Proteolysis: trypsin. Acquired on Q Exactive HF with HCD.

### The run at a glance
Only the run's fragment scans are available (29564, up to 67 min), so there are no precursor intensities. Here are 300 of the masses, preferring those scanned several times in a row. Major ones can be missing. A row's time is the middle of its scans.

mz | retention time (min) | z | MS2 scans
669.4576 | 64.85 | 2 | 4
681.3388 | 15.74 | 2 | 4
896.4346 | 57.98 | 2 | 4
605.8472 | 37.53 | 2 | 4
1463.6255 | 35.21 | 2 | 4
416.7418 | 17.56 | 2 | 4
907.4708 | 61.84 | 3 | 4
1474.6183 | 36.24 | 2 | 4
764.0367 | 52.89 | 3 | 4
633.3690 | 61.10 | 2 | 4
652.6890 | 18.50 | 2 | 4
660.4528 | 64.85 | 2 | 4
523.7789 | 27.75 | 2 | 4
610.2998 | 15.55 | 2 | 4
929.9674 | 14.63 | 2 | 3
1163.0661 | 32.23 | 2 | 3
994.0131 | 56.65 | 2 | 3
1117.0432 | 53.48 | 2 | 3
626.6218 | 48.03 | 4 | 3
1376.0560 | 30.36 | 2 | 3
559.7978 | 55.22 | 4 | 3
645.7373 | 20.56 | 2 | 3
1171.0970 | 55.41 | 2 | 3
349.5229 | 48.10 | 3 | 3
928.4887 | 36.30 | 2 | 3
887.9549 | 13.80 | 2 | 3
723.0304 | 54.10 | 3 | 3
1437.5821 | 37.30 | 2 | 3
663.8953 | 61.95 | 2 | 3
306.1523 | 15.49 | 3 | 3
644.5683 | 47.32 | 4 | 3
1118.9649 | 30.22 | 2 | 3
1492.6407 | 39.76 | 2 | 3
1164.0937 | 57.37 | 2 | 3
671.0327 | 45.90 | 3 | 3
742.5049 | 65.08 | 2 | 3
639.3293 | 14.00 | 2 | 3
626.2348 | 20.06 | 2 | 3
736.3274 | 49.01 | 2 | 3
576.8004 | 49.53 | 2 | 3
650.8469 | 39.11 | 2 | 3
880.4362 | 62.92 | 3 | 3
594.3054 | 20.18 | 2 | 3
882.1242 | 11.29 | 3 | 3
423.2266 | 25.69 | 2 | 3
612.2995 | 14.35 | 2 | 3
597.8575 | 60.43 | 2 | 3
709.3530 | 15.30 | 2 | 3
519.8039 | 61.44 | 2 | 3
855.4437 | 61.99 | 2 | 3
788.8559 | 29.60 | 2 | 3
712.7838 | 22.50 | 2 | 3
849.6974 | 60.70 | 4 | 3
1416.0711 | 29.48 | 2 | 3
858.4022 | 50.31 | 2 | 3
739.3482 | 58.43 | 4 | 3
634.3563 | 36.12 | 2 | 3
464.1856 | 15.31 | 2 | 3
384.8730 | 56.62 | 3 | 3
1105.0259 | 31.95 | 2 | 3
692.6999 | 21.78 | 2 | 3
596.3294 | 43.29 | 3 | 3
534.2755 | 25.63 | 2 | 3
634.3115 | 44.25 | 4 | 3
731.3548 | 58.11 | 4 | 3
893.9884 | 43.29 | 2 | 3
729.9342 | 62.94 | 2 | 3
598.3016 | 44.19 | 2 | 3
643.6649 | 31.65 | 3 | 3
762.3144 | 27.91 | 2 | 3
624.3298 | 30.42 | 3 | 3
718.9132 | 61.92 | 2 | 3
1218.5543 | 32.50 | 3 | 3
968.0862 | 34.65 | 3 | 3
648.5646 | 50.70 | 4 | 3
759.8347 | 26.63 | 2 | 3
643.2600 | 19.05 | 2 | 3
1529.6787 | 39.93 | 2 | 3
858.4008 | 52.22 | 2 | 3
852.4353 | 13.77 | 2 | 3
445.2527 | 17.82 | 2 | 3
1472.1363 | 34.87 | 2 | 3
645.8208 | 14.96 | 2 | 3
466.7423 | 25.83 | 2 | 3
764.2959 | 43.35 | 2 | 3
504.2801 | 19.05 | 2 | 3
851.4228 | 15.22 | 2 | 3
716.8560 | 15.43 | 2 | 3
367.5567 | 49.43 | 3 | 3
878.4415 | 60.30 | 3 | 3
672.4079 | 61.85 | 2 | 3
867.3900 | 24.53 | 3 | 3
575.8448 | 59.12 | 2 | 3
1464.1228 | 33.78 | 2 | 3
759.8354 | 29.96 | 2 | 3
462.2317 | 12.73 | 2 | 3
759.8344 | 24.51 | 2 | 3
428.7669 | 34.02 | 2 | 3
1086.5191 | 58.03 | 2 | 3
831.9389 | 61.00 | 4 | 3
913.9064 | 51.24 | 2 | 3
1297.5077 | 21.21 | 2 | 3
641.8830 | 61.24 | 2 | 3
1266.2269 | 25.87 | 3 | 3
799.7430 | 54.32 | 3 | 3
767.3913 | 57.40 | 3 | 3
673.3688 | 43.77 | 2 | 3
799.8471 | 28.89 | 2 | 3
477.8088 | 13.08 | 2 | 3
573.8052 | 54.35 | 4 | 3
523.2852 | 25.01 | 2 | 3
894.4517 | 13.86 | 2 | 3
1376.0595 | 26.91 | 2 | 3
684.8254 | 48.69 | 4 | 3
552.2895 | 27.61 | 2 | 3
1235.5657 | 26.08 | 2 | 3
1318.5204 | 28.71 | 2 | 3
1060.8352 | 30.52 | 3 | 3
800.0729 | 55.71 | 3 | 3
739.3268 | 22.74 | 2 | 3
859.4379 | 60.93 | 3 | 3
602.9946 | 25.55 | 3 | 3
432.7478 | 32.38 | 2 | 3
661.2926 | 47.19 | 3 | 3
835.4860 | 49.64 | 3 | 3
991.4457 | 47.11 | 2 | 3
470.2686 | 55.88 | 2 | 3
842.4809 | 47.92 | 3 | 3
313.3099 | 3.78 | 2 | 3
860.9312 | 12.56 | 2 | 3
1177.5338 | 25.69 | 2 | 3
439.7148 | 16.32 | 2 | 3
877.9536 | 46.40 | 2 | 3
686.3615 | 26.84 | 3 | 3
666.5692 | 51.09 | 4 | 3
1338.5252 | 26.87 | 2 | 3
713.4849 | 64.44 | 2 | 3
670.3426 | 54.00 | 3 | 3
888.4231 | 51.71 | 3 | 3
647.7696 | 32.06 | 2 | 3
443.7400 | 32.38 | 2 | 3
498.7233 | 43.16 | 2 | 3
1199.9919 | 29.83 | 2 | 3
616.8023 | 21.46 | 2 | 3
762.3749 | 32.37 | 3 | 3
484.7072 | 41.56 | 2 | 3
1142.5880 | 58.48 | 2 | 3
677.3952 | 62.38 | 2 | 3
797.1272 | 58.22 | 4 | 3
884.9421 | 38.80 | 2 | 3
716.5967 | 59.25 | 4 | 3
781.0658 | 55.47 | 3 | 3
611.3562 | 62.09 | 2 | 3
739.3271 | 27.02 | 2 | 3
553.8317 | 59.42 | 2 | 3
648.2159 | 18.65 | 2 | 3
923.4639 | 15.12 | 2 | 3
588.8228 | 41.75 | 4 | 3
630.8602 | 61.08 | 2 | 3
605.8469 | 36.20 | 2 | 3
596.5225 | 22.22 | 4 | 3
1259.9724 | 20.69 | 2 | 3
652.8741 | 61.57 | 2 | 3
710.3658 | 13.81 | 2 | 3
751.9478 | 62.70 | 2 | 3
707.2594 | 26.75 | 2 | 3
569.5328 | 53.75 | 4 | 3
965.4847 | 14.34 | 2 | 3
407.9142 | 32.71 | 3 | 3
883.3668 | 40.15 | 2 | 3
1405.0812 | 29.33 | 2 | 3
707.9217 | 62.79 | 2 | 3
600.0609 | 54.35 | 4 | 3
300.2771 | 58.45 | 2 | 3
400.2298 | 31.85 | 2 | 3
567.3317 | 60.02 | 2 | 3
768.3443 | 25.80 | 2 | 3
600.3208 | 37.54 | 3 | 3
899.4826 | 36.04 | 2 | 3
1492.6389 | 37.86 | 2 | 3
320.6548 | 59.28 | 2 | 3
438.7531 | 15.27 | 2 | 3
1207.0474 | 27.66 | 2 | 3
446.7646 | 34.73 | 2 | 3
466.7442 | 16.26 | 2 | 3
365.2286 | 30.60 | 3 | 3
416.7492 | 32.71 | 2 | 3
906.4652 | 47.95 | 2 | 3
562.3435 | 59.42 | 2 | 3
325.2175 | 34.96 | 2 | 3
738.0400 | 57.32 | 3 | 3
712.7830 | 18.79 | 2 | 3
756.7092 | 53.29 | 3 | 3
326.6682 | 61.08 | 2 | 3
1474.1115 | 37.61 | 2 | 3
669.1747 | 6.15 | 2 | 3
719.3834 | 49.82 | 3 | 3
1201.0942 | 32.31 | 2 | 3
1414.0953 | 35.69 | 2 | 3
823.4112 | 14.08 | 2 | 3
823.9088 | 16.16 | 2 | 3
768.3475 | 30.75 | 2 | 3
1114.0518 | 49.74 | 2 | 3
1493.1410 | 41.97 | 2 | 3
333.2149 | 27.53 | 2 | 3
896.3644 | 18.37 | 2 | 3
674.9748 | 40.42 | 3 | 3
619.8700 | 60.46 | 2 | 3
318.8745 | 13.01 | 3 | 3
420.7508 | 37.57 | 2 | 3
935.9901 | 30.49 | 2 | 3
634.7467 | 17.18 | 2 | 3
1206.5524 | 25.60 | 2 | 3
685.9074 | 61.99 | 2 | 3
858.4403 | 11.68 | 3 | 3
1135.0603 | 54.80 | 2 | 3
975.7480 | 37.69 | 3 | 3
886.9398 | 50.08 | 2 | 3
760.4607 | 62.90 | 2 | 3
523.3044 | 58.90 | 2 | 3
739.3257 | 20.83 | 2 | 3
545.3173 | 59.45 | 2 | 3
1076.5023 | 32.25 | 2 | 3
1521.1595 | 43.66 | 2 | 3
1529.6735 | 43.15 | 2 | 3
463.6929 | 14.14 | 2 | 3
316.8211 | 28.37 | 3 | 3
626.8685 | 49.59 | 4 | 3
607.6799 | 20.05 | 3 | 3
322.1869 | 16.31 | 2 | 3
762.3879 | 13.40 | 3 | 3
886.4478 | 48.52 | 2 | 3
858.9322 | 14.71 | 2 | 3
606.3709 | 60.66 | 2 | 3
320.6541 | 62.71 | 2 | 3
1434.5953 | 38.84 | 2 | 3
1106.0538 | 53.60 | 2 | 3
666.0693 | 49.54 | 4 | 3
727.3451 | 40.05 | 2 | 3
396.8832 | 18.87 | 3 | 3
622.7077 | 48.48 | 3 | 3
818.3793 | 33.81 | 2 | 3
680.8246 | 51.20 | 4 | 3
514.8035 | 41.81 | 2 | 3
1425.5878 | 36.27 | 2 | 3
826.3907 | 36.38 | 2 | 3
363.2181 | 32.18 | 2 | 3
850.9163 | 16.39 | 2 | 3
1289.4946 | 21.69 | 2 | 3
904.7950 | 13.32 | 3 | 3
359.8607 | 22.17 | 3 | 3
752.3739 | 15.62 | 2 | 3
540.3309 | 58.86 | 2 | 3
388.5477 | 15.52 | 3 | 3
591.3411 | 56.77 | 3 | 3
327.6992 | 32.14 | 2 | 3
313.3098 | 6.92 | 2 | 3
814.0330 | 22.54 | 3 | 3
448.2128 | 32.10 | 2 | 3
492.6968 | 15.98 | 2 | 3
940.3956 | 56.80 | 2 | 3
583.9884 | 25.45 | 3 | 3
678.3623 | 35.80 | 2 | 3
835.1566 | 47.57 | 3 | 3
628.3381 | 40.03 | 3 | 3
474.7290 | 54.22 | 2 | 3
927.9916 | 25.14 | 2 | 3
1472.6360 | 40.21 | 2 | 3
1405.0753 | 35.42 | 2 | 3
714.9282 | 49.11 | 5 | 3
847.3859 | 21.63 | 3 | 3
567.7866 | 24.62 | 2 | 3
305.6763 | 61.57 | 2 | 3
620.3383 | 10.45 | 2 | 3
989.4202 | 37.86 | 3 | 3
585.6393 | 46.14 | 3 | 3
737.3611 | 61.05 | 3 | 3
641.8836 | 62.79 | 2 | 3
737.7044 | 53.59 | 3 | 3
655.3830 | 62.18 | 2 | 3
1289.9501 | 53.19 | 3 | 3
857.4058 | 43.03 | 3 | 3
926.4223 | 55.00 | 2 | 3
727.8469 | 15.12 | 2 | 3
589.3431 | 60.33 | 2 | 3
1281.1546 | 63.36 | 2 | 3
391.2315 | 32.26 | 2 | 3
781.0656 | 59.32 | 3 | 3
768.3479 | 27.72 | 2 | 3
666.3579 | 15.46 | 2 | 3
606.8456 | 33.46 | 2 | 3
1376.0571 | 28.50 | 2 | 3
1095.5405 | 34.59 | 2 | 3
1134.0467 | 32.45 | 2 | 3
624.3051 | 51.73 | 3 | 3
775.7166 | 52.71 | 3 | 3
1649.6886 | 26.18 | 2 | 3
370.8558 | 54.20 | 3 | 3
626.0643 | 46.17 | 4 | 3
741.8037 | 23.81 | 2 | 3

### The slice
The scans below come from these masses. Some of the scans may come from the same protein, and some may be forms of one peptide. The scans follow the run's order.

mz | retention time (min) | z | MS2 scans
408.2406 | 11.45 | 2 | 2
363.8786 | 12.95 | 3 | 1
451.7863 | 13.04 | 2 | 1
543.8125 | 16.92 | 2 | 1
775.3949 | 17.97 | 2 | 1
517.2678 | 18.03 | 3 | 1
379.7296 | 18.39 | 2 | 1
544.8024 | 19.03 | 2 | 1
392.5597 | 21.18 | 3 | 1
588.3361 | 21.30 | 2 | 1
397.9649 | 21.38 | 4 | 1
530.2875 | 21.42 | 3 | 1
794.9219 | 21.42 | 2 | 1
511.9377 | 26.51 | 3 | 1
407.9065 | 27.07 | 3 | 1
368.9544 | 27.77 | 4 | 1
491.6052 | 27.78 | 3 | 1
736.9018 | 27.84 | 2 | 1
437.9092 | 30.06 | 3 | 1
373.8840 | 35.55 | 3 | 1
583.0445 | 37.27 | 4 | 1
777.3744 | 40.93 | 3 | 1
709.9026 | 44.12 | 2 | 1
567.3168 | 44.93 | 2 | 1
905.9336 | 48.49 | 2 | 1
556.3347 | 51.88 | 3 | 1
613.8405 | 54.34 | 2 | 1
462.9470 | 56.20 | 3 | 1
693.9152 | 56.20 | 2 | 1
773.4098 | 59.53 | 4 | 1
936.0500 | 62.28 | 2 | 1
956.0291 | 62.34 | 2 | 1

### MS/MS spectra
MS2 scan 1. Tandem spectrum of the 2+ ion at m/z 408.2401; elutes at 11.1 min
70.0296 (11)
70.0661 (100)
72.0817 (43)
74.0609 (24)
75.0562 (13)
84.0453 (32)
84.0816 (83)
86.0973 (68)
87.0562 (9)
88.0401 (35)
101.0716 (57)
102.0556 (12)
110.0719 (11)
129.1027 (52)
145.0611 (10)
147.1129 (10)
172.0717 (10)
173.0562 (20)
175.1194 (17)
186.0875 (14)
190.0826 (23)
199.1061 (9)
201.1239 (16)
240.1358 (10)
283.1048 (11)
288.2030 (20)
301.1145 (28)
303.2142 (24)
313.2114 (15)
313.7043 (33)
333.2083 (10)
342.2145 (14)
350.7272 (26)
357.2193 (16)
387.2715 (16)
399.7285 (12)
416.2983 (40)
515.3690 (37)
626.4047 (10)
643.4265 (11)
Fragment annotation: 147.1129 -> y1 | 303.2142 -> y2 | 416.2983 -> y3 | 515.3690 -> y4 | 643.4265 -> y5 | 350.7272 -> y6++ | 173.0562 -> b2 | 301.1145 -> b3 | 129.1027 -> y1-H2O | 626.4047 -> y5-NH3 | 313.7043 -> y5-NH3++ | 342.2145 -> y6-NH3++ | 283.1048 -> b3-H2O | 88.0401 -> a1 | 145.0611 -> a2 | 399.7285 -> prec-NH3++ | 186.0875 -> internal-GQ | 72.0817 -> imm V | 84.0453 -> imm Q-NH3 | 84.0816 -> imm K-NH3 | 86.0973 -> imm L/I | 101.0716 -> imm Q
Suggested sequence: DGQVIRK - 99%

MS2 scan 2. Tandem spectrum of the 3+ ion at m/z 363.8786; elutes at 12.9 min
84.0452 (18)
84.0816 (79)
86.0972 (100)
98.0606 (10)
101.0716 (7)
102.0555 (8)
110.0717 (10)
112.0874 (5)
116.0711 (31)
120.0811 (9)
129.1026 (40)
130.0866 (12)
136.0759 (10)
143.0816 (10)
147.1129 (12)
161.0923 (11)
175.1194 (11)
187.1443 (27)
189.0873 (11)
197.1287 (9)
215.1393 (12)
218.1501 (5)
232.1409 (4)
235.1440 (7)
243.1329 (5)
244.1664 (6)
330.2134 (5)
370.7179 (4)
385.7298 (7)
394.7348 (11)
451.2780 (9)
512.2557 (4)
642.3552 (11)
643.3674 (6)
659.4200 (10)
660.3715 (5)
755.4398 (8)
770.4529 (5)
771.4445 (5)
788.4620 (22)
Fragment annotation: 147.1129 -> y1 | 659.4200 -> y5 | 330.2134 -> y5++ | 788.4620 -> y6 | 394.7348 -> y6++ | 451.2780 -> y7++ | 189.0873 -> b2 | 129.1026 -> y1-H2O | 130.0866 -> y1-NH3 | 770.4529 -> y6-H2O | 385.7298 -> y6-H2O++ | 161.0923 -> a2 | 84.0452 -> imm E-H2O | 84.0816 -> imm K-NH3 | 86.0972 -> imm L/I | 102.0555 -> imm E | 112.0874 -> imm R-NH3
Suggested sequence: STIEERVKK - 98%

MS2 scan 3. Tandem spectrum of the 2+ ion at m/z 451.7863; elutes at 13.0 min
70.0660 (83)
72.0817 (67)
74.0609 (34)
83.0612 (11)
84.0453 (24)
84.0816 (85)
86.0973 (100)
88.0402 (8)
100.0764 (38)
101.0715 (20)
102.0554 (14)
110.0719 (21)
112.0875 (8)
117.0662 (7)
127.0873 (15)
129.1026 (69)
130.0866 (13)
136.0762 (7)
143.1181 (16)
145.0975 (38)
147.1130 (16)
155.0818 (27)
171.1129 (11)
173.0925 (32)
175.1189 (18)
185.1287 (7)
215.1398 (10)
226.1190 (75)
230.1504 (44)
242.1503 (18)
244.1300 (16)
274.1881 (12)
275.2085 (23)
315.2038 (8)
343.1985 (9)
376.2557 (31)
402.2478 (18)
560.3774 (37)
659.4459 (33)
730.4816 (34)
Fragment annotation: 147.1130 -> y1 | 275.2085 -> y2 | 376.2557 -> y3 | 560.3774 -> y5 | 659.4459 -> y6 | 730.4816 -> y7 | 173.0925 -> b2 | 244.1300 -> b3 | 343.1985 -> b4 | 129.1026 -> y1-H2O | 130.0866 -> y1-NH3 | 155.0818 -> b2-H2O | 226.1190 -> b3-H2O | 145.0975 -> a2 | 315.2038 -> a4 | 143.1181 -> internal-AV-CO | 171.1129 -> internal-AV | 185.1287 -> internal-AI | 215.1398 -> internal-IT | 230.1504 -> internal-TK | 242.1503 -> internal-AVA | 72.0817 -> imm V | 74.0609 -> imm T | 84.0816 -> imm K-NH3 | 86.0973 -> imm L/I
Suggested sequence: ATAVAITKK - 99%

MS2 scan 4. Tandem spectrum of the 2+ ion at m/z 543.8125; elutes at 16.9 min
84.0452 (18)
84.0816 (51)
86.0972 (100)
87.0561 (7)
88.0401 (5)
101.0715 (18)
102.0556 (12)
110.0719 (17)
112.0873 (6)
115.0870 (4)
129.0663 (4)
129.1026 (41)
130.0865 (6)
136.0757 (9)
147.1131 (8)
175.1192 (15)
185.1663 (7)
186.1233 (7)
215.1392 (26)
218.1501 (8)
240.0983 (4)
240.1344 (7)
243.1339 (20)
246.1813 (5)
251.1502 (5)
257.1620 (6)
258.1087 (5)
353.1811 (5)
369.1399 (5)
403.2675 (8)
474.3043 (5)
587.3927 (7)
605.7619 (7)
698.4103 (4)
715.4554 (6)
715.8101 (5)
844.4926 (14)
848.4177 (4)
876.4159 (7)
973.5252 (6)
Fragment annotation: 147.1131 -> y1 | 218.1501 -> y2 | 403.2675 -> y4 | 474.3043 -> y5 | 587.3927 -> y6 | 715.4554 -> y7 | 844.4926 -> y8 | 973.5252 -> y9 | 243.1339 -> b2 | 129.1026 -> y1-H2O | 130.0865 -> y1-NH3 | 698.4103 -> y7-NH3 | 215.1392 -> a2 | 129.0663 -> internal-AG | 186.1233 -> internal-GK | 240.0983 -> internal-EQ-H2O | 257.1620 -> internal-AGK | 258.1087 -> internal-EQ | 84.0452 -> imm E-H2O | 84.0816 -> imm K-NH3 | 86.0972 -> imm L/I | 101.0715 -> imm Q | 102.0556 -> imm E
Suggested sequence: IEEQLAGKAK - 99%

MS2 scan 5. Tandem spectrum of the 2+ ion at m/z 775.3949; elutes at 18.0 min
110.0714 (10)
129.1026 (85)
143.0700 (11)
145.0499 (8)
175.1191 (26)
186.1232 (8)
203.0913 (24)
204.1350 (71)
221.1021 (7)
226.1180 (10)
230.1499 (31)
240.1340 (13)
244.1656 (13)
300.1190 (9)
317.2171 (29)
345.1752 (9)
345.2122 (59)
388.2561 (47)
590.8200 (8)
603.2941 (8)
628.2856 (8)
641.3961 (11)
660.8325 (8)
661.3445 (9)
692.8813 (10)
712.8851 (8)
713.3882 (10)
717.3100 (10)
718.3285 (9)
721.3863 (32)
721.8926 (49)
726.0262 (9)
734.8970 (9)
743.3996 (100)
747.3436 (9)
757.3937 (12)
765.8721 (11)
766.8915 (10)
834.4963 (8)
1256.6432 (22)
Fragment annotation: 204.1350 -> y2 | 317.2171 -> y3 | 388.2561 -> y4 | 660.8325 -> y12++ | 230.1499 -> b2 | 345.1752 -> b3 | 717.3100 -> b6 | 129.1026 -> y1-H2O | 186.1232 -> y2-H2O | 641.3961 -> y7-CH4SO | 1256.6432 -> y12-CH4SO | 743.3996 -> prec-CH4SO++ | 766.8915 -> prec-NH3++
Suggested sequence: TKDDQEKM[Oxidation]GIALGK - 90%

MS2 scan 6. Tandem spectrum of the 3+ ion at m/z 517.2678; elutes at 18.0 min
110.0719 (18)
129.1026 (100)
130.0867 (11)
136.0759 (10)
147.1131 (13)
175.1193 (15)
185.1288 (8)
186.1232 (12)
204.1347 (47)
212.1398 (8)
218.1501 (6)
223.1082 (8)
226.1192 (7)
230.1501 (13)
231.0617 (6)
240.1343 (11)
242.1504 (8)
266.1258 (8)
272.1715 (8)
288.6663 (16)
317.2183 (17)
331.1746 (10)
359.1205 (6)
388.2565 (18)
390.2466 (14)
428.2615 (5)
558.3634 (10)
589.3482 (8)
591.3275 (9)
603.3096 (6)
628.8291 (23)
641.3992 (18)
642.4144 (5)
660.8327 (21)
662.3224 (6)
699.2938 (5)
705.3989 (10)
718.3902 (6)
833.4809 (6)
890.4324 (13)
The same neutral mass as scan 5, at another charge and at about the same time. Recurring here: scan 5's b2, y2, y3, y4 and y12++.
Fragment annotation: 147.1131 -> y1 | 204.1347 -> y2 | 317.2183 -> y3 | 388.2565 -> y4 | 558.3634 -> y6 | 705.3989 -> y7 | 603.3096 -> y11++ | 660.8327 -> y12++ | 230.1501 -> b2 | 129.1026 -> y1-H2O | 130.0867 -> y1-NH3 | 186.1232 -> y2-H2O | 641.3992 -> y7-CH4SO | 628.8291 -> y12-CH4SO++ | 212.1398 -> b2-H2O | 699.2938 -> b6-H2O | 242.1504 -> internal-GIA | 359.1205 -> internal-DDQ
Suggested sequence: TKDDQEKM[Oxidation]GIALGK - 99%

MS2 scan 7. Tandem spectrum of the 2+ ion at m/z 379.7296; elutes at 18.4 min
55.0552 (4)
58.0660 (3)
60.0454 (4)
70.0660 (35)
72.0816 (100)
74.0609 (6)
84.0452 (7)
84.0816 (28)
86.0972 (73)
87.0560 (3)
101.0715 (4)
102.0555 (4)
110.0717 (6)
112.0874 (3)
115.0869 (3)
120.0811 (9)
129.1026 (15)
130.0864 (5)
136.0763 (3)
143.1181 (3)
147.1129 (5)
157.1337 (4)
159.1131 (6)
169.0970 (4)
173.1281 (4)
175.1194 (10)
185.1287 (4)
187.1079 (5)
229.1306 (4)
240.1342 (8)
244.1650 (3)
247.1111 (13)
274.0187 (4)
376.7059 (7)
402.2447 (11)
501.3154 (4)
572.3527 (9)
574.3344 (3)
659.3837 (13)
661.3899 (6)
Fragment annotation: 175.1194 -> y1 | 402.2447 -> y4 | 501.3154 -> y5 | 572.3527 -> y6 | 659.3837 -> y7 | 187.1079 -> b2 | 229.1306 -> y2-NH3 | 169.0970 -> b2-H2O | 240.1342 -> b3-H2O | 159.1131 -> a2 | 60.0454 -> imm S | 72.0816 -> imm V | 112.0874 -> imm R-NH3
Suggested sequence: VSAVGVAR - 99%

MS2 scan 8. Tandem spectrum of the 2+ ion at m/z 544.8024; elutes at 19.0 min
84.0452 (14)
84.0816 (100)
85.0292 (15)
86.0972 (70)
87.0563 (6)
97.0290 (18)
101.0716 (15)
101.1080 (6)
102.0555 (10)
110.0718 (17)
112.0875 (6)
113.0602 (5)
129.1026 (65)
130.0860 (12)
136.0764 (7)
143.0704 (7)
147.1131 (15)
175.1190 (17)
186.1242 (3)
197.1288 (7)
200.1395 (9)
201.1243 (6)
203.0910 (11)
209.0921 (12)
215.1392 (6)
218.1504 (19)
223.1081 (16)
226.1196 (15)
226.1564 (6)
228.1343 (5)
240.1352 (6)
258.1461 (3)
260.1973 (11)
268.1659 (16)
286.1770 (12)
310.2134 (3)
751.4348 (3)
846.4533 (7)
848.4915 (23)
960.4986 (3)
Fragment annotation: 147.1131 -> y1 | 218.1504 -> y2 | 846.4533 -> y8 | 960.4986 -> y9 | 129.1026 -> y1-H2O | 130.0860 -> y1-NH3 | 200.1395 -> y2-H2O | 201.1243 -> y2-NH3 | 226.1196 -> b2-NH3 | 101.1080 -> a1 | 268.1659 -> internal-ATI-H2O | 286.1770 -> internal-ATI | 84.0816 -> imm K-NH3 | 86.0972 -> imm L/I | 87.0563 -> imm N
Suggested sequence: KNLDDATIAK - 90%

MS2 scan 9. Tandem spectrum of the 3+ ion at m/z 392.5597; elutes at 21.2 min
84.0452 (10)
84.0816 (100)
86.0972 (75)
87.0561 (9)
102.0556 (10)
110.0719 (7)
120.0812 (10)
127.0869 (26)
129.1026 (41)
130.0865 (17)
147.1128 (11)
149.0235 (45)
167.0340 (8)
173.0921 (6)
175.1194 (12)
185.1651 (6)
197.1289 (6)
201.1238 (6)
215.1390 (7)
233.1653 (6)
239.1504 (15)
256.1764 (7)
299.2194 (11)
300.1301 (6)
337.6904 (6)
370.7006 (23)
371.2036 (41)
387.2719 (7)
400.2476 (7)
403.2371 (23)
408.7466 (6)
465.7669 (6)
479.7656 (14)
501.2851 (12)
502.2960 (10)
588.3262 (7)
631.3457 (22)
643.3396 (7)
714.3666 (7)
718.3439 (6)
Fragment annotation: 147.1128 -> y1 | 502.2960 -> y5 | 403.2371 -> y7++ | 256.1764 -> b2 | 371.2036 -> b3 | 337.6904 -> b5++ | 479.7656 -> b8++ | 129.1026 -> y1-H2O | 130.0865 -> y1-NH3 | 201.1238 -> y2-NH3 | 239.1504 -> b2-NH3 | 714.3666 -> b6-NH3 | 84.0816 -> imm K-NH3 | 86.0972 -> imm L/I | 87.0561 -> imm N | 120.0812 -> imm F
Suggested sequence: VRDFRGLNAK - 99%

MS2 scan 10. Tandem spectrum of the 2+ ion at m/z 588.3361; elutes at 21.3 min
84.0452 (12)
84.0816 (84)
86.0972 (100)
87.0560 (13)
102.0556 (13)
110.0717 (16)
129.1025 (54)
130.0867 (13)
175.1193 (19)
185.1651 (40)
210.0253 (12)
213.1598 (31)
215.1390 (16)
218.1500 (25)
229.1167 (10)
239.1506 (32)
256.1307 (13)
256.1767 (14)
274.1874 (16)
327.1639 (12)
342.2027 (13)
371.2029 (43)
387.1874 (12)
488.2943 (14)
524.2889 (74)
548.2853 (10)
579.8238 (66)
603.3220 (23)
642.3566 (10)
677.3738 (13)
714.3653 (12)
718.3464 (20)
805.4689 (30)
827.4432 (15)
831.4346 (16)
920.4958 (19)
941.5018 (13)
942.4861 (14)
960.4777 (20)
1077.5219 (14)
Fragment annotation: 218.1500 -> y2 | 805.4689 -> y7 | 920.4958 -> y8 | 256.1767 -> b2 | 371.2029 -> b3 | 129.1025 -> y1-H2O | 130.0867 -> y1-NH3 | 239.1506 -> b2-NH3 | 714.3653 -> b6-NH3 | 941.5018 -> b8-NH3 | 579.8238 -> prec-NH3++ | 84.0816 -> imm K-NH3 | 86.0972 -> imm L/I | 87.0560 -> imm N
Suggested sequence: VRDFRGLNAK - 90%

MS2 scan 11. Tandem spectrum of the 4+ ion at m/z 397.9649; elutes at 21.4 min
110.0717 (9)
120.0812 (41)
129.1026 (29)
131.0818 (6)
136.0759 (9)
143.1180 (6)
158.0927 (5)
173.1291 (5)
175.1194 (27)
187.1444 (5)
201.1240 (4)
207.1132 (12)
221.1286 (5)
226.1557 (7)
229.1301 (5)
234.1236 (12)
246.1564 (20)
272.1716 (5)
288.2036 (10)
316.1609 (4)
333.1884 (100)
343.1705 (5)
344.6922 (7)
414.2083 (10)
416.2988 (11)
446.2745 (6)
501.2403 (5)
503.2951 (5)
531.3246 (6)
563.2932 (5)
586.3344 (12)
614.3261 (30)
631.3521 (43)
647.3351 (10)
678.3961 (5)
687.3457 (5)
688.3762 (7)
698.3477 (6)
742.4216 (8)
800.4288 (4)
Fragment annotation: 175.1194 -> y1 | 246.1564 -> y2 | 333.1884 -> y3 | 446.2745 -> y4 | 503.2951 -> y5 | 414.2083 -> b4 | 501.2403 -> b5 | 614.3261 -> b6 | 742.4216 -> b7 | 158.0927 -> y1-NH3 | 229.1301 -> y2-NH3 | 316.1609 -> y3-NH3 | 586.3344 -> a6 | 173.1291 -> internal-SL-CO | 201.1240 -> internal-SL | 343.1705 -> internal-RAD
Suggested sequence: ARADSLKAGSEGLSAR - 99%

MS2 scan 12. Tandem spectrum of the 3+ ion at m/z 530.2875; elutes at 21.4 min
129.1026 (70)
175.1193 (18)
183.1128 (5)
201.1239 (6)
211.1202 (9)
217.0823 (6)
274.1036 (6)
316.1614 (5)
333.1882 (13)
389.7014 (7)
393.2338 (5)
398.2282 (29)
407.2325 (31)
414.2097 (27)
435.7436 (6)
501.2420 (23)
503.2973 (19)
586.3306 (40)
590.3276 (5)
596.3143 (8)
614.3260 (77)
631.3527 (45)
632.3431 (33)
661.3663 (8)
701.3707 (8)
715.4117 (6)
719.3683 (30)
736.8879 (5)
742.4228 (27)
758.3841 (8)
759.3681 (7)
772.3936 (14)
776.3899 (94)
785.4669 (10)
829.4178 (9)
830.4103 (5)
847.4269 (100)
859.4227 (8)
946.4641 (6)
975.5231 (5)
Same neutral mass as scan 11, at another charge and at about the same time. Shared peaks include that scan's b4, b5, b6, b7, y1, y3 and y5.
Fragment annotation: 175.1193 -> y1 | 333.1882 -> y3 | 503.2973 -> y5 | 632.3431 -> y6 | 719.3683 -> y7 | 776.3899 -> y8 | 847.4269 -> y9 | 975.5231 -> y10 | 414.2097 -> b4 | 501.2420 -> b5 | 614.3260 -> b6 | 742.4228 -> b7 | 407.2325 -> b8++ | 435.7436 -> b9++ | 316.1614 -> y3-NH3 | 758.3841 -> y8-H2O | 759.3681 -> y8-NH3 | 829.4178 -> y9-H2O | 211.1202 -> b2-NH3 | 596.3143 -> b6-H2O | 398.2282 -> b8-H2O++ | 586.3306 -> a6 | 183.1128 -> internal-SL-H2O | 201.1239 -> internal-SL | 217.0823 -> internal-SE | 274.1036 -> internal-ADS
Suggested sequence: ARADSLKAGSEGLSAR - 99%

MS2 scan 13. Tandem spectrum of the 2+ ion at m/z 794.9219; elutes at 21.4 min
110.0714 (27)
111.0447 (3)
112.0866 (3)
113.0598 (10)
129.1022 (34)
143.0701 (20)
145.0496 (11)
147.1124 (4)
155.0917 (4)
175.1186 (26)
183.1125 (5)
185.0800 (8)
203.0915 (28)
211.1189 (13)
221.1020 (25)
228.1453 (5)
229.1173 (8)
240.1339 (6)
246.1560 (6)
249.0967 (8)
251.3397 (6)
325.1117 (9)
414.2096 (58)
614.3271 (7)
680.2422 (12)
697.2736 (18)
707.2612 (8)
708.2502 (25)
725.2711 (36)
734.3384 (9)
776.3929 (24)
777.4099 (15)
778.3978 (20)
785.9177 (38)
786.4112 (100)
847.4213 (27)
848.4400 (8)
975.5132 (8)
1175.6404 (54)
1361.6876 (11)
The same neutral mass as scan 11, at another charge and at about the same time. Recurring here: scan 11's b4, b6, y1 and y2.
Fragment annotation: 175.1186 -> y1 | 246.1560 -> y2 | 776.3929 -> y8 | 847.4213 -> y9 | 975.5132 -> y10 | 1175.6404 -> y12 | 1361.6876 -> y14 | 228.1453 -> b2 | 414.2096 -> b4 | 614.3271 -> b6 | 211.1189 -> b2-NH3 | 785.9177 -> prec-H2O++ | 786.4112 -> prec-NH3++ | 112.0866 -> imm R-NH3
Suggested sequence: ARADSLKAGSEGLSAR - 90%

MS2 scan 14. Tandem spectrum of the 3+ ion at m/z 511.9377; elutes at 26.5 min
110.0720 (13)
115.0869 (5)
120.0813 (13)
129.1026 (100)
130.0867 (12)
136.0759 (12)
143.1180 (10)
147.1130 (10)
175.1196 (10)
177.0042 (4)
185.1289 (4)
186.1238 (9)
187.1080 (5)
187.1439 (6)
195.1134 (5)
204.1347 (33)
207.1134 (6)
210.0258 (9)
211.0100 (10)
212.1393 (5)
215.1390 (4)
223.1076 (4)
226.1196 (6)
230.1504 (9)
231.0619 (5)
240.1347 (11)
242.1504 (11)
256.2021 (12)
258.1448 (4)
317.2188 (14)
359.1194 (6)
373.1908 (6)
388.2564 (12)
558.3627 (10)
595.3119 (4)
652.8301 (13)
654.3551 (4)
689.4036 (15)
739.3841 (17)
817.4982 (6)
Against scan 5, the neutral mass is about 15.98 Da lighter. Shared peaks include scan 5's b2, y2, y3 and y4. Moved by the same mass, divided by the ion's charge: scan 5's y12++ to 652.8301.
Fragment annotation: 147.1130 -> y1 | 204.1347 -> y2 | 317.2188 -> y3 | 388.2564 -> y4 | 558.3627 -> y6 | 689.4036 -> y7 | 817.4982 -> y8 | 595.3119 -> y11++ | 652.8301 -> y12++ | 230.1504 -> b2 | 129.1026 -> y1-H2O | 130.0867 -> y1-NH3 | 186.1238 -> y2-H2O | 187.1080 -> y2-NH3 | 212.1393 -> b2-H2O | 242.1504 -> internal-GIA | 359.1194 -> internal-DDQ | 373.1908 -> internal-MGIA
Suggested sequence: TKDDQEKMGIALGK - 99%

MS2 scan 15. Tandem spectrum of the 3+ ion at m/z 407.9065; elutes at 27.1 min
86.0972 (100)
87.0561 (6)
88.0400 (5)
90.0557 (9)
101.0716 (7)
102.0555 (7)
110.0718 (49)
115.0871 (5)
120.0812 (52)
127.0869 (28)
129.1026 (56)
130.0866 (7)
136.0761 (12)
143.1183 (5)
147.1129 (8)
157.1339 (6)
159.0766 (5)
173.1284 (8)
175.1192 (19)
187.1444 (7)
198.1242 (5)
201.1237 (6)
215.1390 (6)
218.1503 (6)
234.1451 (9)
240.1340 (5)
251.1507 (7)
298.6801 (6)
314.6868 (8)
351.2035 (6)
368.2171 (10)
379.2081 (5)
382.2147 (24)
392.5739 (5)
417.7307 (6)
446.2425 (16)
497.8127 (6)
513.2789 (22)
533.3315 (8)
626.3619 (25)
Fragment annotation: 90.0557 -> y1 | 218.1503 -> y2 | 298.6801 -> y6++ | 513.2789 -> b4 | 626.3619 -> b5 | 382.2147 -> b6++ | 417.7307 -> b7++ | 446.2425 -> b8++ | 201.1237 -> y2-NH3 | 127.0869 -> b2-NH3++ | 251.1507 -> internal-LH | 379.2081 -> internal-LHAG | 86.0972 -> imm L/I | 88.0400 -> imm D | 101.0716 -> imm Q | 110.0718 -> imm H
Suggested sequence: RLQDLHAGLKA - 99%

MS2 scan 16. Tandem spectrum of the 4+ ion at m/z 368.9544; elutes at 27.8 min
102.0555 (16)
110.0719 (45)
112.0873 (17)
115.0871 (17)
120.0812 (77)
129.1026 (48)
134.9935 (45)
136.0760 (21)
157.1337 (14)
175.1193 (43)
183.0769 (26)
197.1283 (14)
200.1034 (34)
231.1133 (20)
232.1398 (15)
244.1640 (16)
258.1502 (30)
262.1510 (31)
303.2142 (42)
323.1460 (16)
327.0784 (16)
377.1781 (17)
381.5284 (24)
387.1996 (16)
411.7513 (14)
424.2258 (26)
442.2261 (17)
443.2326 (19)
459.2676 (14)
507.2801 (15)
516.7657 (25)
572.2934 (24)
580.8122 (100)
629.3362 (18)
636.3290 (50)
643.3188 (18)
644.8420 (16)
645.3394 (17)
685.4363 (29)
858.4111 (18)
Fragment annotation: 303.2142 -> y2 | 258.1502 -> y4++ | 629.3362 -> y5 | 507.2801 -> y8++ | 580.8122 -> y9++ | 644.8420 -> y10++ | 129.1026 -> y1-H2O | 442.2261 -> y7-NH3++ | 572.2934 -> y9-NH3++ | 636.3290 -> y10-NH3++ | 443.2326 -> b4-NH3 | 157.1337 -> a2 | 112.0873 -> imm R-NH3 | 120.0812 -> imm F | 645.3394 -> y10++ isotope
Suggested sequence: LAQFLRDNPDRK - 99%

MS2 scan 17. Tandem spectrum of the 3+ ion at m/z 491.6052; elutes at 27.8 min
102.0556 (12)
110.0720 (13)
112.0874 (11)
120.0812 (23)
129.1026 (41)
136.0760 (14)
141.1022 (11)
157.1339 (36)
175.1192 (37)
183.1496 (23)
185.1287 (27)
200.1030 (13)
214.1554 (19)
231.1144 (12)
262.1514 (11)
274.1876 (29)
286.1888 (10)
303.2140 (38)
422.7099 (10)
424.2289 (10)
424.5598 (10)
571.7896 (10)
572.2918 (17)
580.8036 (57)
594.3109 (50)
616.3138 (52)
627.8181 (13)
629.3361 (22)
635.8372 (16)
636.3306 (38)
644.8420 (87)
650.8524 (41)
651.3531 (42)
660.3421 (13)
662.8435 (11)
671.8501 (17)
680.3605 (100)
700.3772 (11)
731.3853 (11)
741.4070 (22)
The same neutral mass as scan 16, in a different charge state and at about the same time. Shared peaks include scan 16's y2, y5 and y10++.
Fragment annotation: 303.2140 -> y2 | 629.3361 -> y5 | 644.8420 -> y10++ | 680.3605 -> y11++ | 185.1287 -> b2 | 129.1026 -> y1-H2O | 286.1888 -> y2-NH3 | 635.8372 -> y10-H2O++ | 636.3306 -> y10-NH3++ | 671.8501 -> y11-NH3++ | 157.1339 -> a2 | 200.1030 -> internal-AQ | 112.0874 -> imm R-NH3 | 120.0812 -> imm F
Suggested sequence: LAQFLRDNPDRK - 90%

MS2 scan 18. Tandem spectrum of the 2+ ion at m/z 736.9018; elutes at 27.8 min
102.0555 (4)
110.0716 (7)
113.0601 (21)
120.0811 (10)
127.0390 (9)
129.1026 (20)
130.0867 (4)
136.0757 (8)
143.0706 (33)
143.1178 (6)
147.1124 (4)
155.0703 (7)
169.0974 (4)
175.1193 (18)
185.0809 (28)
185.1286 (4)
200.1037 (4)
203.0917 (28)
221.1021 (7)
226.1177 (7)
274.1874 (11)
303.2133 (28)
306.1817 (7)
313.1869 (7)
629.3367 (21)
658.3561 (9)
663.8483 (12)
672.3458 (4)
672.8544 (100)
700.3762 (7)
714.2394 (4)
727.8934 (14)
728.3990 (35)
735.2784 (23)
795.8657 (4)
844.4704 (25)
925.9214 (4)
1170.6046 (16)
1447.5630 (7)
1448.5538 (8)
Same neutral mass as scan 17, at another charge and at about the same time. Shared peaks include that scan's b2, y2 and y5.
Fragment annotation: 147.1124 -> y1 | 303.2133 -> y2 | 629.3367 -> y5 | 185.1286 -> b2 | 313.1869 -> b3 | 844.4704 -> b7 | 663.8483 -> b11++ | 129.1026 -> y1-H2O | 130.0867 -> y1-NH3 | 727.8934 -> prec-H2O++ | 120.0811 -> imm F
Suggested sequence: LAQFLRDNPDRK - 90%

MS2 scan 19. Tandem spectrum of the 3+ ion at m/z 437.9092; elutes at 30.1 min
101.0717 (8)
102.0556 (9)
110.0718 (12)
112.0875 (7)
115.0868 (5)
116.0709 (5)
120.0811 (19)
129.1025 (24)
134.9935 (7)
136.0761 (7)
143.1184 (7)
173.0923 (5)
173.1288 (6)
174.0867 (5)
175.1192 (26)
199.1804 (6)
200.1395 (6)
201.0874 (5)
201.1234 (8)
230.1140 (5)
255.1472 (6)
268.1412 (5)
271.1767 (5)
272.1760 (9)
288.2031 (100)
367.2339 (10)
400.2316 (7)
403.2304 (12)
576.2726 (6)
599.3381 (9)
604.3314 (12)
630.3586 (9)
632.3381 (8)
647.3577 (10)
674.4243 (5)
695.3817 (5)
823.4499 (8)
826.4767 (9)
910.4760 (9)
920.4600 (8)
Fragment annotation: 175.1192 -> y1 | 288.2031 -> y2 | 403.2304 -> y3 | 630.3586 -> y5 | 826.4767 -> y7 | 599.3381 -> y10++ | 271.1767 -> y2-NH3 | 174.0867 -> a2 | 101.0717 -> imm Q | 112.0875 -> imm R-NH3
Suggested sequence: NSQRPVNLDLR - 99%

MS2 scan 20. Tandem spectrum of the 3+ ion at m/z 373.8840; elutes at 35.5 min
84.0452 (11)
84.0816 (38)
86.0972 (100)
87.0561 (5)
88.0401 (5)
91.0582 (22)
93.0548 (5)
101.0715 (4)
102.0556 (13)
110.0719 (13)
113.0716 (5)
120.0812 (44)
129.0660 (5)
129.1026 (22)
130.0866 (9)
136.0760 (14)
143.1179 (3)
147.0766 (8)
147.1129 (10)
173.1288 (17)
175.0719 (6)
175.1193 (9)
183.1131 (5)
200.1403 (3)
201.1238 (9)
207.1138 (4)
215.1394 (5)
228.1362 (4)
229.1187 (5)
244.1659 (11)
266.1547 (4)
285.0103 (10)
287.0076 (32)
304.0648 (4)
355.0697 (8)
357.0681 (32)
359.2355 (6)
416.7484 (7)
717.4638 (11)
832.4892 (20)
Fragment annotation: 147.1129 -> y1 | 717.4638 -> y6 | 359.2355 -> y6++ | 832.4892 -> y7 | 416.7484 -> y7++ | 175.0719 -> b2 | 129.1026 -> y1-H2O | 130.0866 -> y1-NH3 | 147.0766 -> a2 | 84.0816 -> imm K-NH3 | 86.0972 -> imm L/I | 88.0401 -> imm D
Suggested sequence: SSLDSLRTLK - 90%

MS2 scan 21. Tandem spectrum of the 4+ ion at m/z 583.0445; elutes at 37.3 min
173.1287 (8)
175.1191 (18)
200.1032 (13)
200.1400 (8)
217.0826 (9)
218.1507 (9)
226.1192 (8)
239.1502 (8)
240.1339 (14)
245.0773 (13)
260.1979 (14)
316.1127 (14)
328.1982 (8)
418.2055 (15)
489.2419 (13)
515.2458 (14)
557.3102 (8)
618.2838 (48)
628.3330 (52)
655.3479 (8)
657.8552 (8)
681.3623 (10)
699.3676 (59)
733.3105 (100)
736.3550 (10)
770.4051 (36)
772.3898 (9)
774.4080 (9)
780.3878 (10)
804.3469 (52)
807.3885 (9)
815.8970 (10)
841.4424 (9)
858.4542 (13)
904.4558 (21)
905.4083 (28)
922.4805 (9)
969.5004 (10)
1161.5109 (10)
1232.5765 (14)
Fragment annotation: 175.1191 -> y1 | 418.2055 -> y3 | 489.2419 -> y4 | 618.2838 -> y5 | 733.3105 -> y6 | 804.3469 -> y7 | 1161.5109 -> y10 | 815.8970 -> y15++ | 200.1400 -> b2 | 515.2458 -> b5 | 628.3330 -> b6 | 699.3676 -> b7 | 770.4051 -> b8 | 841.4424 -> b9 | 969.5004 -> b10 | 807.3885 -> y15-NH3++ | 681.3623 -> b7-H2O | 200.1032 -> internal-AQ | 217.0826 -> internal-DE-CO | 245.0773 -> internal-DE | 316.1127 -> internal-ADE | 328.1982 -> internal-AQK
Suggested sequence: KADEALAAAQKAQQTADEANER - 90%

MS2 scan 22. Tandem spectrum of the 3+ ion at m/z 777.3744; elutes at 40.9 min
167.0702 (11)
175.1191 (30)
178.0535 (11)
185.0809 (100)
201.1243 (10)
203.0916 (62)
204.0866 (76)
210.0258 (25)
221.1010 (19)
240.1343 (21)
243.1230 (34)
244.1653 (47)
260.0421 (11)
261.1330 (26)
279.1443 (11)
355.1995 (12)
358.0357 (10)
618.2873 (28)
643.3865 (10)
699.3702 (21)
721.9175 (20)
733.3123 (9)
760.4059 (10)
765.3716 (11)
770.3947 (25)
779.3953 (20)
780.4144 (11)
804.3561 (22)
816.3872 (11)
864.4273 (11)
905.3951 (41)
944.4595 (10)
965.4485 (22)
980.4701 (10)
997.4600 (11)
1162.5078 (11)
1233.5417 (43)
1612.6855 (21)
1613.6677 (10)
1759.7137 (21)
Fragment annotation: 175.1191 -> y1 | 618.2873 -> y5 | 733.3123 -> y6 | 804.3561 -> y7 | 905.3951 -> y8 | 1162.5078 -> y10 | 1233.5417 -> y11 | 816.3872 -> y15++ | 699.3702 -> b7 | 770.3947 -> b8
Suggested sequence: KADEALAAAQKAQQ[Deamidated]TADEANER - 45% / KADEALAAAQKAQ[Deamidated]QTADEANER - 45%
The fragments leave the site open.

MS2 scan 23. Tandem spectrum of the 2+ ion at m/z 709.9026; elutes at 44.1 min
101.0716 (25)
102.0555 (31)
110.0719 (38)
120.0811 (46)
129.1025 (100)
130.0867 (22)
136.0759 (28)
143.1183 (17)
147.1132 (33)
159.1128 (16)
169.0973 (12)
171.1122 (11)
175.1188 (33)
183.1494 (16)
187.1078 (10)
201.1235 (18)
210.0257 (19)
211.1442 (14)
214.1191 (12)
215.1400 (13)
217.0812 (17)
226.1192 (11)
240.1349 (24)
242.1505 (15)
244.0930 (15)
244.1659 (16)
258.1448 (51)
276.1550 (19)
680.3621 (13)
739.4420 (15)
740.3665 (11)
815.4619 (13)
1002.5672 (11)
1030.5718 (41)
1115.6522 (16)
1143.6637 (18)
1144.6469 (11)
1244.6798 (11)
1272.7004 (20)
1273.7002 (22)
Fragment annotation: 147.1132 -> y1 | 276.1550 -> y2 | 680.3621 -> y6 | 171.1122 -> b2 | 242.1505 -> b3 | 739.4420 -> b7 | 1030.5718 -> b10 | 1143.6637 -> b11 | 1272.7004 -> b12 | 129.1025 -> y1-H2O | 130.0867 -> y1-NH3 | 258.1448 -> y2-H2O | 143.1183 -> a2 | 1115.6522 -> a11 | 102.0555 -> imm E | 136.0759 -> imm Y | 1273.7002 -> b12 isotope
Suggested sequence: AVAERIVYGALEK - 99%

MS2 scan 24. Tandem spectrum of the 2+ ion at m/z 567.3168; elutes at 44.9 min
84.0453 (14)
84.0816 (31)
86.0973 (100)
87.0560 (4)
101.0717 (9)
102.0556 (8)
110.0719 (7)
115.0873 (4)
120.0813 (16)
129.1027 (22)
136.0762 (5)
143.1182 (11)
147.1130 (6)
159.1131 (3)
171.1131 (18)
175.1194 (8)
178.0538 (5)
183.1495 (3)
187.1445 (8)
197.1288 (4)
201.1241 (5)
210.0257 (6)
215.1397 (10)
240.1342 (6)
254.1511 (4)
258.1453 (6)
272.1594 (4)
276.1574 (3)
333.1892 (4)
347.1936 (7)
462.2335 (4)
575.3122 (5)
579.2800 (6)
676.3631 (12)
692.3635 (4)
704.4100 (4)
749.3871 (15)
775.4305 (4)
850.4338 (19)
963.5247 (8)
Fragment annotation: 147.1130 -> y1 | 276.1574 -> y2 | 347.1936 -> y3 | 579.2800 -> y5 | 692.3635 -> y6 | 749.3871 -> y7 | 850.4338 -> y8 | 963.5247 -> y9 | 171.1131 -> b2 | 129.1027 -> y1-H2O | 258.1453 -> y2-H2O | 143.1182 -> a2 | 187.1445 -> internal-LT-CO | 197.1288 -> internal-LT-H2O | 215.1397 -> internal-LT | 254.1511 -> internal-LTG-H2O | 272.1594 -> internal-LTG | 84.0453 -> imm E-H2O | 84.0816 -> imm K-NH3 | 86.0973 -> imm L/I | 102.0556 -> imm E
Suggested sequence: VALTGLTMAEK - 99%
Looks chimeric with: KFQFGQSTVTLETGR (3+), giving 175.1194 -> y1 | 333.1892 -> y3 | 462.2335 -> y4 | 575.3122 -> y5 | 676.3631 -> y6 | 775.4305 -> y7

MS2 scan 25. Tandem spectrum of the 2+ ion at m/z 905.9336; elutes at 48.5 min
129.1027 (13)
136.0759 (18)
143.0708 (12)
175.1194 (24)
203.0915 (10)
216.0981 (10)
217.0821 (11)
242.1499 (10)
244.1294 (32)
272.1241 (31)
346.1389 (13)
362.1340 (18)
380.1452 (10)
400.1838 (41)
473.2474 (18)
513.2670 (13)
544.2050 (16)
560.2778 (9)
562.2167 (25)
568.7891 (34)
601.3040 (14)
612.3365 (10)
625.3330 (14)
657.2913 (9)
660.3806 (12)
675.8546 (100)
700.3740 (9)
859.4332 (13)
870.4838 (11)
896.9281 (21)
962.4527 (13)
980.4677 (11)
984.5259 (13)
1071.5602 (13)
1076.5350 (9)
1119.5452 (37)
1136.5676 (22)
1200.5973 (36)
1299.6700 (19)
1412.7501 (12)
Fragment annotation: 175.1194 -> y1 | 660.3806 -> y5 | 1136.5676 -> y9 | 568.7891 -> y9++ | 625.3330 -> y10++ | 675.8546 -> y11++ | 346.1389 -> b3 | 562.2167 -> b5 | 859.4332 -> y7-NH3 | 1119.5452 -> y9-NH3 | 560.2778 -> y9-NH3++ | 544.2050 -> b5-H2O | 657.2913 -> b6-H2O | 896.9281 -> prec-H2O++ | 217.0821 -> internal-DT | 362.1340 -> internal-YDT-H2O | 380.1452 -> internal-YDT | 136.0759 -> imm Y
Suggested sequence: [Gln->pyro-Glu]-QAYDTLPYSESEIRR - 90%

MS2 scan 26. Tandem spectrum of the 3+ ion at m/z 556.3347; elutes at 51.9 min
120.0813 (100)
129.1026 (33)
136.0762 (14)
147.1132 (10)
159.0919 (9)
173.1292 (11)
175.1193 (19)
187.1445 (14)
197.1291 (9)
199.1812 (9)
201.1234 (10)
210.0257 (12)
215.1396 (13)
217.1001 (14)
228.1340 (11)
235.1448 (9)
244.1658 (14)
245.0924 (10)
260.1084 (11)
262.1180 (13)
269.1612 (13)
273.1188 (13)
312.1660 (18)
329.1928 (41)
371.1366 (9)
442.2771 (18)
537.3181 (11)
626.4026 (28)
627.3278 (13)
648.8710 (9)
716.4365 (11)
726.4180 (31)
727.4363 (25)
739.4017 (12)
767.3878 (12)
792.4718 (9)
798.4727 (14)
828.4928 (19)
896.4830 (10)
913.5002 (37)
Fragment annotation: 175.1193 -> y1 | 329.1928 -> y3 | 442.2771 -> y4 | 626.4026 -> y6 | 727.4363 -> y7 | 828.4928 -> y8 | 798.4727 -> y15++ | 726.4180 -> b7 | 312.1660 -> y3-NH3
Suggested sequence: AKQADIVITTALIPGR - 99%

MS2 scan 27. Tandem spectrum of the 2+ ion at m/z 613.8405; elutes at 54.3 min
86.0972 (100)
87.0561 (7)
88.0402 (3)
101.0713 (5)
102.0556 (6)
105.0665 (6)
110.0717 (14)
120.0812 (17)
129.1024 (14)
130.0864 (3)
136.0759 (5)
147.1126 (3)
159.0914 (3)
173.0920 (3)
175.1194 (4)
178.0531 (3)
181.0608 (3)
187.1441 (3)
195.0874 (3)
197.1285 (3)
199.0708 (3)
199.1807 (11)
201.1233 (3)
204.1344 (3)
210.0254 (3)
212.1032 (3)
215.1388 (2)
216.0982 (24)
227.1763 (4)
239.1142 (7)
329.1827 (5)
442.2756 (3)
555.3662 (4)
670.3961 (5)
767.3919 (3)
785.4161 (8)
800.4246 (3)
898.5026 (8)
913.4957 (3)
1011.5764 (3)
Fragment annotation: 175.1194 -> y1 | 442.2756 -> y4 | 555.3662 -> y5 | 670.3961 -> y6 | 898.5026 -> y8 | 1011.5764 -> y9 | 216.0982 -> b2 | 329.1827 -> b3 | 785.4161 -> b7 | 199.0708 -> b2-NH3 | 767.3919 -> b7-H2O | 199.1807 -> internal-II-CO | 227.1763 -> internal-II | 86.0972 -> imm L/I | 88.0402 -> imm D | 101.0713 -> imm Q
Suggested sequence: SQIIN[Deamidated]DLPLGR - 99%

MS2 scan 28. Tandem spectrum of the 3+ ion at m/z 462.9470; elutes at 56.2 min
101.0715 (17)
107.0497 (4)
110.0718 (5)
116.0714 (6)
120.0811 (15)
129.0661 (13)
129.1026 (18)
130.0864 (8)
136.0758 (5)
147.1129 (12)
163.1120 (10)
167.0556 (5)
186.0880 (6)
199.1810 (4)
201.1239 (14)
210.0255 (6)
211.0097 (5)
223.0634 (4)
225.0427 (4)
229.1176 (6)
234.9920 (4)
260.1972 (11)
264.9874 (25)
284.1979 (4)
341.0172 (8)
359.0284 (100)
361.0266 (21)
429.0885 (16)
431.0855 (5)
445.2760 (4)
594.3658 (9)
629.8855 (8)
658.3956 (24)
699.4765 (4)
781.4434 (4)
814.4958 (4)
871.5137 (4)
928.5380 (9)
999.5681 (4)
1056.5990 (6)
Fragment annotation: 147.1129 -> y1 | 260.1972 -> y2 | 445.2760 -> y4 | 594.3658 -> y10++ | 629.8855 -> y11++ | 658.3956 -> y12++ | 129.0661 -> b2 | 999.5681 -> b10 | 129.1026 -> y1-H2O | 130.0864 -> y1-NH3 | 101.0715 -> a2 | 120.0811 -> imm F
Suggested sequence: AGANFLRVIGQIK - 99%

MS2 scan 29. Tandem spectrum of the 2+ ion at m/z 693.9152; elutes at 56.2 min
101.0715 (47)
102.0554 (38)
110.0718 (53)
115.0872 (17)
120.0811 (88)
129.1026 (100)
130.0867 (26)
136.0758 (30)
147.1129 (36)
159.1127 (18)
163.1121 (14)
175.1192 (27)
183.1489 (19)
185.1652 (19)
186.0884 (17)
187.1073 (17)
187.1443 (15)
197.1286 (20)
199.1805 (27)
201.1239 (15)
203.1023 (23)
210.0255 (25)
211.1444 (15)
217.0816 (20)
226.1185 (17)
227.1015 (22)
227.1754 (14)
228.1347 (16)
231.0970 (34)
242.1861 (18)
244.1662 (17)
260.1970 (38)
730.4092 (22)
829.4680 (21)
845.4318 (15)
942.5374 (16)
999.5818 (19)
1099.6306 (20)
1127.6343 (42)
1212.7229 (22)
Same neutral mass as scan 28, in a different charge state and at about the same time. Shared peaks include that scan's b10, y1 and y2.
Fragment annotation: 147.1129 -> y1 | 260.1970 -> y2 | 829.4680 -> b8 | 999.5818 -> b10 | 1127.6343 -> b11 | 129.1026 -> y1-H2O | 130.0867 -> y1-NH3 | 242.1861 -> y2-H2O | 101.0715 -> a2 | 1099.6306 -> a11 | 120.0811 -> imm F
Suggested sequence: AGANFLRVIGQIK - 99%

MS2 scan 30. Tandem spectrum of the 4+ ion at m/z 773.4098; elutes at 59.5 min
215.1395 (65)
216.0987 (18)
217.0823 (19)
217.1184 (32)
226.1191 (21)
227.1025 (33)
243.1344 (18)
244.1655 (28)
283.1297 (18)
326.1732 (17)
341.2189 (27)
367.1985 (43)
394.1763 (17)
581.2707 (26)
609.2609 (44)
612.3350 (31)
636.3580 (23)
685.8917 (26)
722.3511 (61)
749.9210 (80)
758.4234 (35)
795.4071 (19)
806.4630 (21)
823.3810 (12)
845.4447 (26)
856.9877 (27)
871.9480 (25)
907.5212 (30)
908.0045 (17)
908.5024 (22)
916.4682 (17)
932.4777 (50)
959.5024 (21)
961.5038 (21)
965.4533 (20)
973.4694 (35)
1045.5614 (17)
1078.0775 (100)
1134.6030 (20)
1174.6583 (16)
Fragment annotation: 636.3580 -> y11++ | 685.8917 -> y12++ | 749.9210 -> y13++ | 806.4630 -> y14++ | 856.9877 -> y15++ | 1078.0775 -> y19++ | 959.5024 -> y25+++ | 215.1395 -> b2 | 341.2189 -> internal-IQV
Suggested sequence: TLIEDNHIPEDTTIQVLTQGREDLIAR - 90%

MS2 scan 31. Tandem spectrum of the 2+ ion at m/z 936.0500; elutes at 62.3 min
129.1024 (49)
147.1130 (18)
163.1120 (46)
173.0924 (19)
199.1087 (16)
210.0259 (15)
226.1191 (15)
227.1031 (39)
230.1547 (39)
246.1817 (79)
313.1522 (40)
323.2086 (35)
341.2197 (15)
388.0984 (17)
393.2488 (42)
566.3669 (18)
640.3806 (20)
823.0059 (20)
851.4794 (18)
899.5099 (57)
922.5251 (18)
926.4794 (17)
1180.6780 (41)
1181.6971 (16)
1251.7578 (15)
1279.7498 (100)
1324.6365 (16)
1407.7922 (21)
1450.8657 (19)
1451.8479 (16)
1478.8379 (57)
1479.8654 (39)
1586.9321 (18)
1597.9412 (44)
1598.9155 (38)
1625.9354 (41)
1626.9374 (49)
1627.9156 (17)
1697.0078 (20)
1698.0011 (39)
Fragment annotation: 147.1130 -> y1 | 246.1817 -> y2 | 393.2488 -> y3 | 173.0924 -> b2 | 899.5099 -> b8 | 1180.6780 -> b11 | 1279.7498 -> b12 | 640.3806 -> b12++ | 1407.7922 -> b13 | 1478.8379 -> b14 | 1625.9354 -> b15 | 129.1024 -> y1-H2O | 1251.7578 -> a12 | 341.2197 -> internal-LVQ | 1626.9374 -> b15 isotope
Suggested sequence: TAISALWRPALVQAFVK - 98%

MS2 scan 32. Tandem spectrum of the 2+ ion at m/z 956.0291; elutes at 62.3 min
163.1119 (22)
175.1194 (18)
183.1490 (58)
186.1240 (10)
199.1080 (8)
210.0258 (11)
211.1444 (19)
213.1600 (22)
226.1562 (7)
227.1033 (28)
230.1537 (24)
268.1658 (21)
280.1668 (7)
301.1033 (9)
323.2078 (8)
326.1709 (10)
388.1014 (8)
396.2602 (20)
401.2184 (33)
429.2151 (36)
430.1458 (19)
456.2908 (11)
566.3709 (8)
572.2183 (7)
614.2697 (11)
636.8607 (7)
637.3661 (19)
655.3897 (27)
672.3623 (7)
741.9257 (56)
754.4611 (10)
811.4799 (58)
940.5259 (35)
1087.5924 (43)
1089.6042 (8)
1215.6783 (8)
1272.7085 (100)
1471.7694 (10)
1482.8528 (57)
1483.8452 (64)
Fragment annotation: 175.1194 -> y1 | 456.2908 -> y4 | 655.3897 -> y6 | 754.4611 -> y7 | 811.4799 -> y8 | 940.5259 -> y9 | 1087.5924 -> y10 | 1215.6783 -> y11 | 1272.7085 -> y12 | 636.8607 -> y12++ | 1482.8528 -> y14 | 741.9257 -> y14++ | 429.2151 -> b4 | 401.2184 -> a4 | 183.1490 -> internal-LP-CO | 186.1240 -> internal-GK | 211.1444 -> internal-LP | 268.1658 -> internal-GLP | 396.2602 -> internal-PIGK | 1483.8452 -> y14 isotope
Suggested sequence: [Gln->pyro-Glu]-QFGLPIGKFEGVQAPLAR - 99%

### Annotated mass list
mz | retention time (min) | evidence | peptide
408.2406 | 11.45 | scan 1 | DGQVIRK
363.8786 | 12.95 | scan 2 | STIEERVKK
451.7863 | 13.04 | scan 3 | ATAVAITKK
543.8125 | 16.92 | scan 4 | IEEQLAGKAK
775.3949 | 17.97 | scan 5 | TKDDQEKM[Oxidation]GIALGK
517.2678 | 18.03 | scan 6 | TKDDQEKM[Oxidation]GIALGK
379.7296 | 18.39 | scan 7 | VSAVGVAR
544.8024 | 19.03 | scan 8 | KNLDDATIAK
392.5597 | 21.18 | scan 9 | VRDFRGLNAK
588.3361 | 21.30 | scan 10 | VRDFRGLNAK
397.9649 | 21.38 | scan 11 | ARADSLKAGSEGLSAR
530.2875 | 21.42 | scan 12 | ARADSLKAGSEGLSAR
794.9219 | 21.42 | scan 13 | ARADSLKAGSEGLSAR
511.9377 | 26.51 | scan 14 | TKDDQEKMGIALGK
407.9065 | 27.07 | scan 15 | RLQDLHAGLKA
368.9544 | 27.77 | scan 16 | LAQFLRDNPDRK
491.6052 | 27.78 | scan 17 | LAQFLRDNPDRK
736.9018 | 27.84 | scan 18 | LAQFLRDNPDRK
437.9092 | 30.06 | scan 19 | NSQRPVNLDLR
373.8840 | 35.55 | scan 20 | SSLDSLRTLK
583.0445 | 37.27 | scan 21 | KADEALAAAQKAQQTADEANER
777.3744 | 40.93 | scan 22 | KADEALAAAQKAQQ[Deamidated]TADEANER (site uncertain)
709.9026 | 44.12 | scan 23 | AVAERIVYGALEK
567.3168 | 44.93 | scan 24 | VALTGLTMAEK
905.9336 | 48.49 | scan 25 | [Gln->pyro-Glu]-QAYDTLPYSESEIRR
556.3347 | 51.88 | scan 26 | AKQADIVITTALIPGR
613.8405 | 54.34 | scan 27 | SQIIN[Deamidated]DLPLGR
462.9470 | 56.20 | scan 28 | AGANFLRVIGQIK
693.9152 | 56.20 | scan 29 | AGANFLRVIGQIK
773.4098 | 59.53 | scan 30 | TLIEDNHIPEDTTIQVLTQGREDLIAR
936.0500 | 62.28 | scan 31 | TAISALWRPALVQAFVK
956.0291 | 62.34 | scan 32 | [Gln->pyro-Glu]-QFGLPIGKFEGVQAPLAR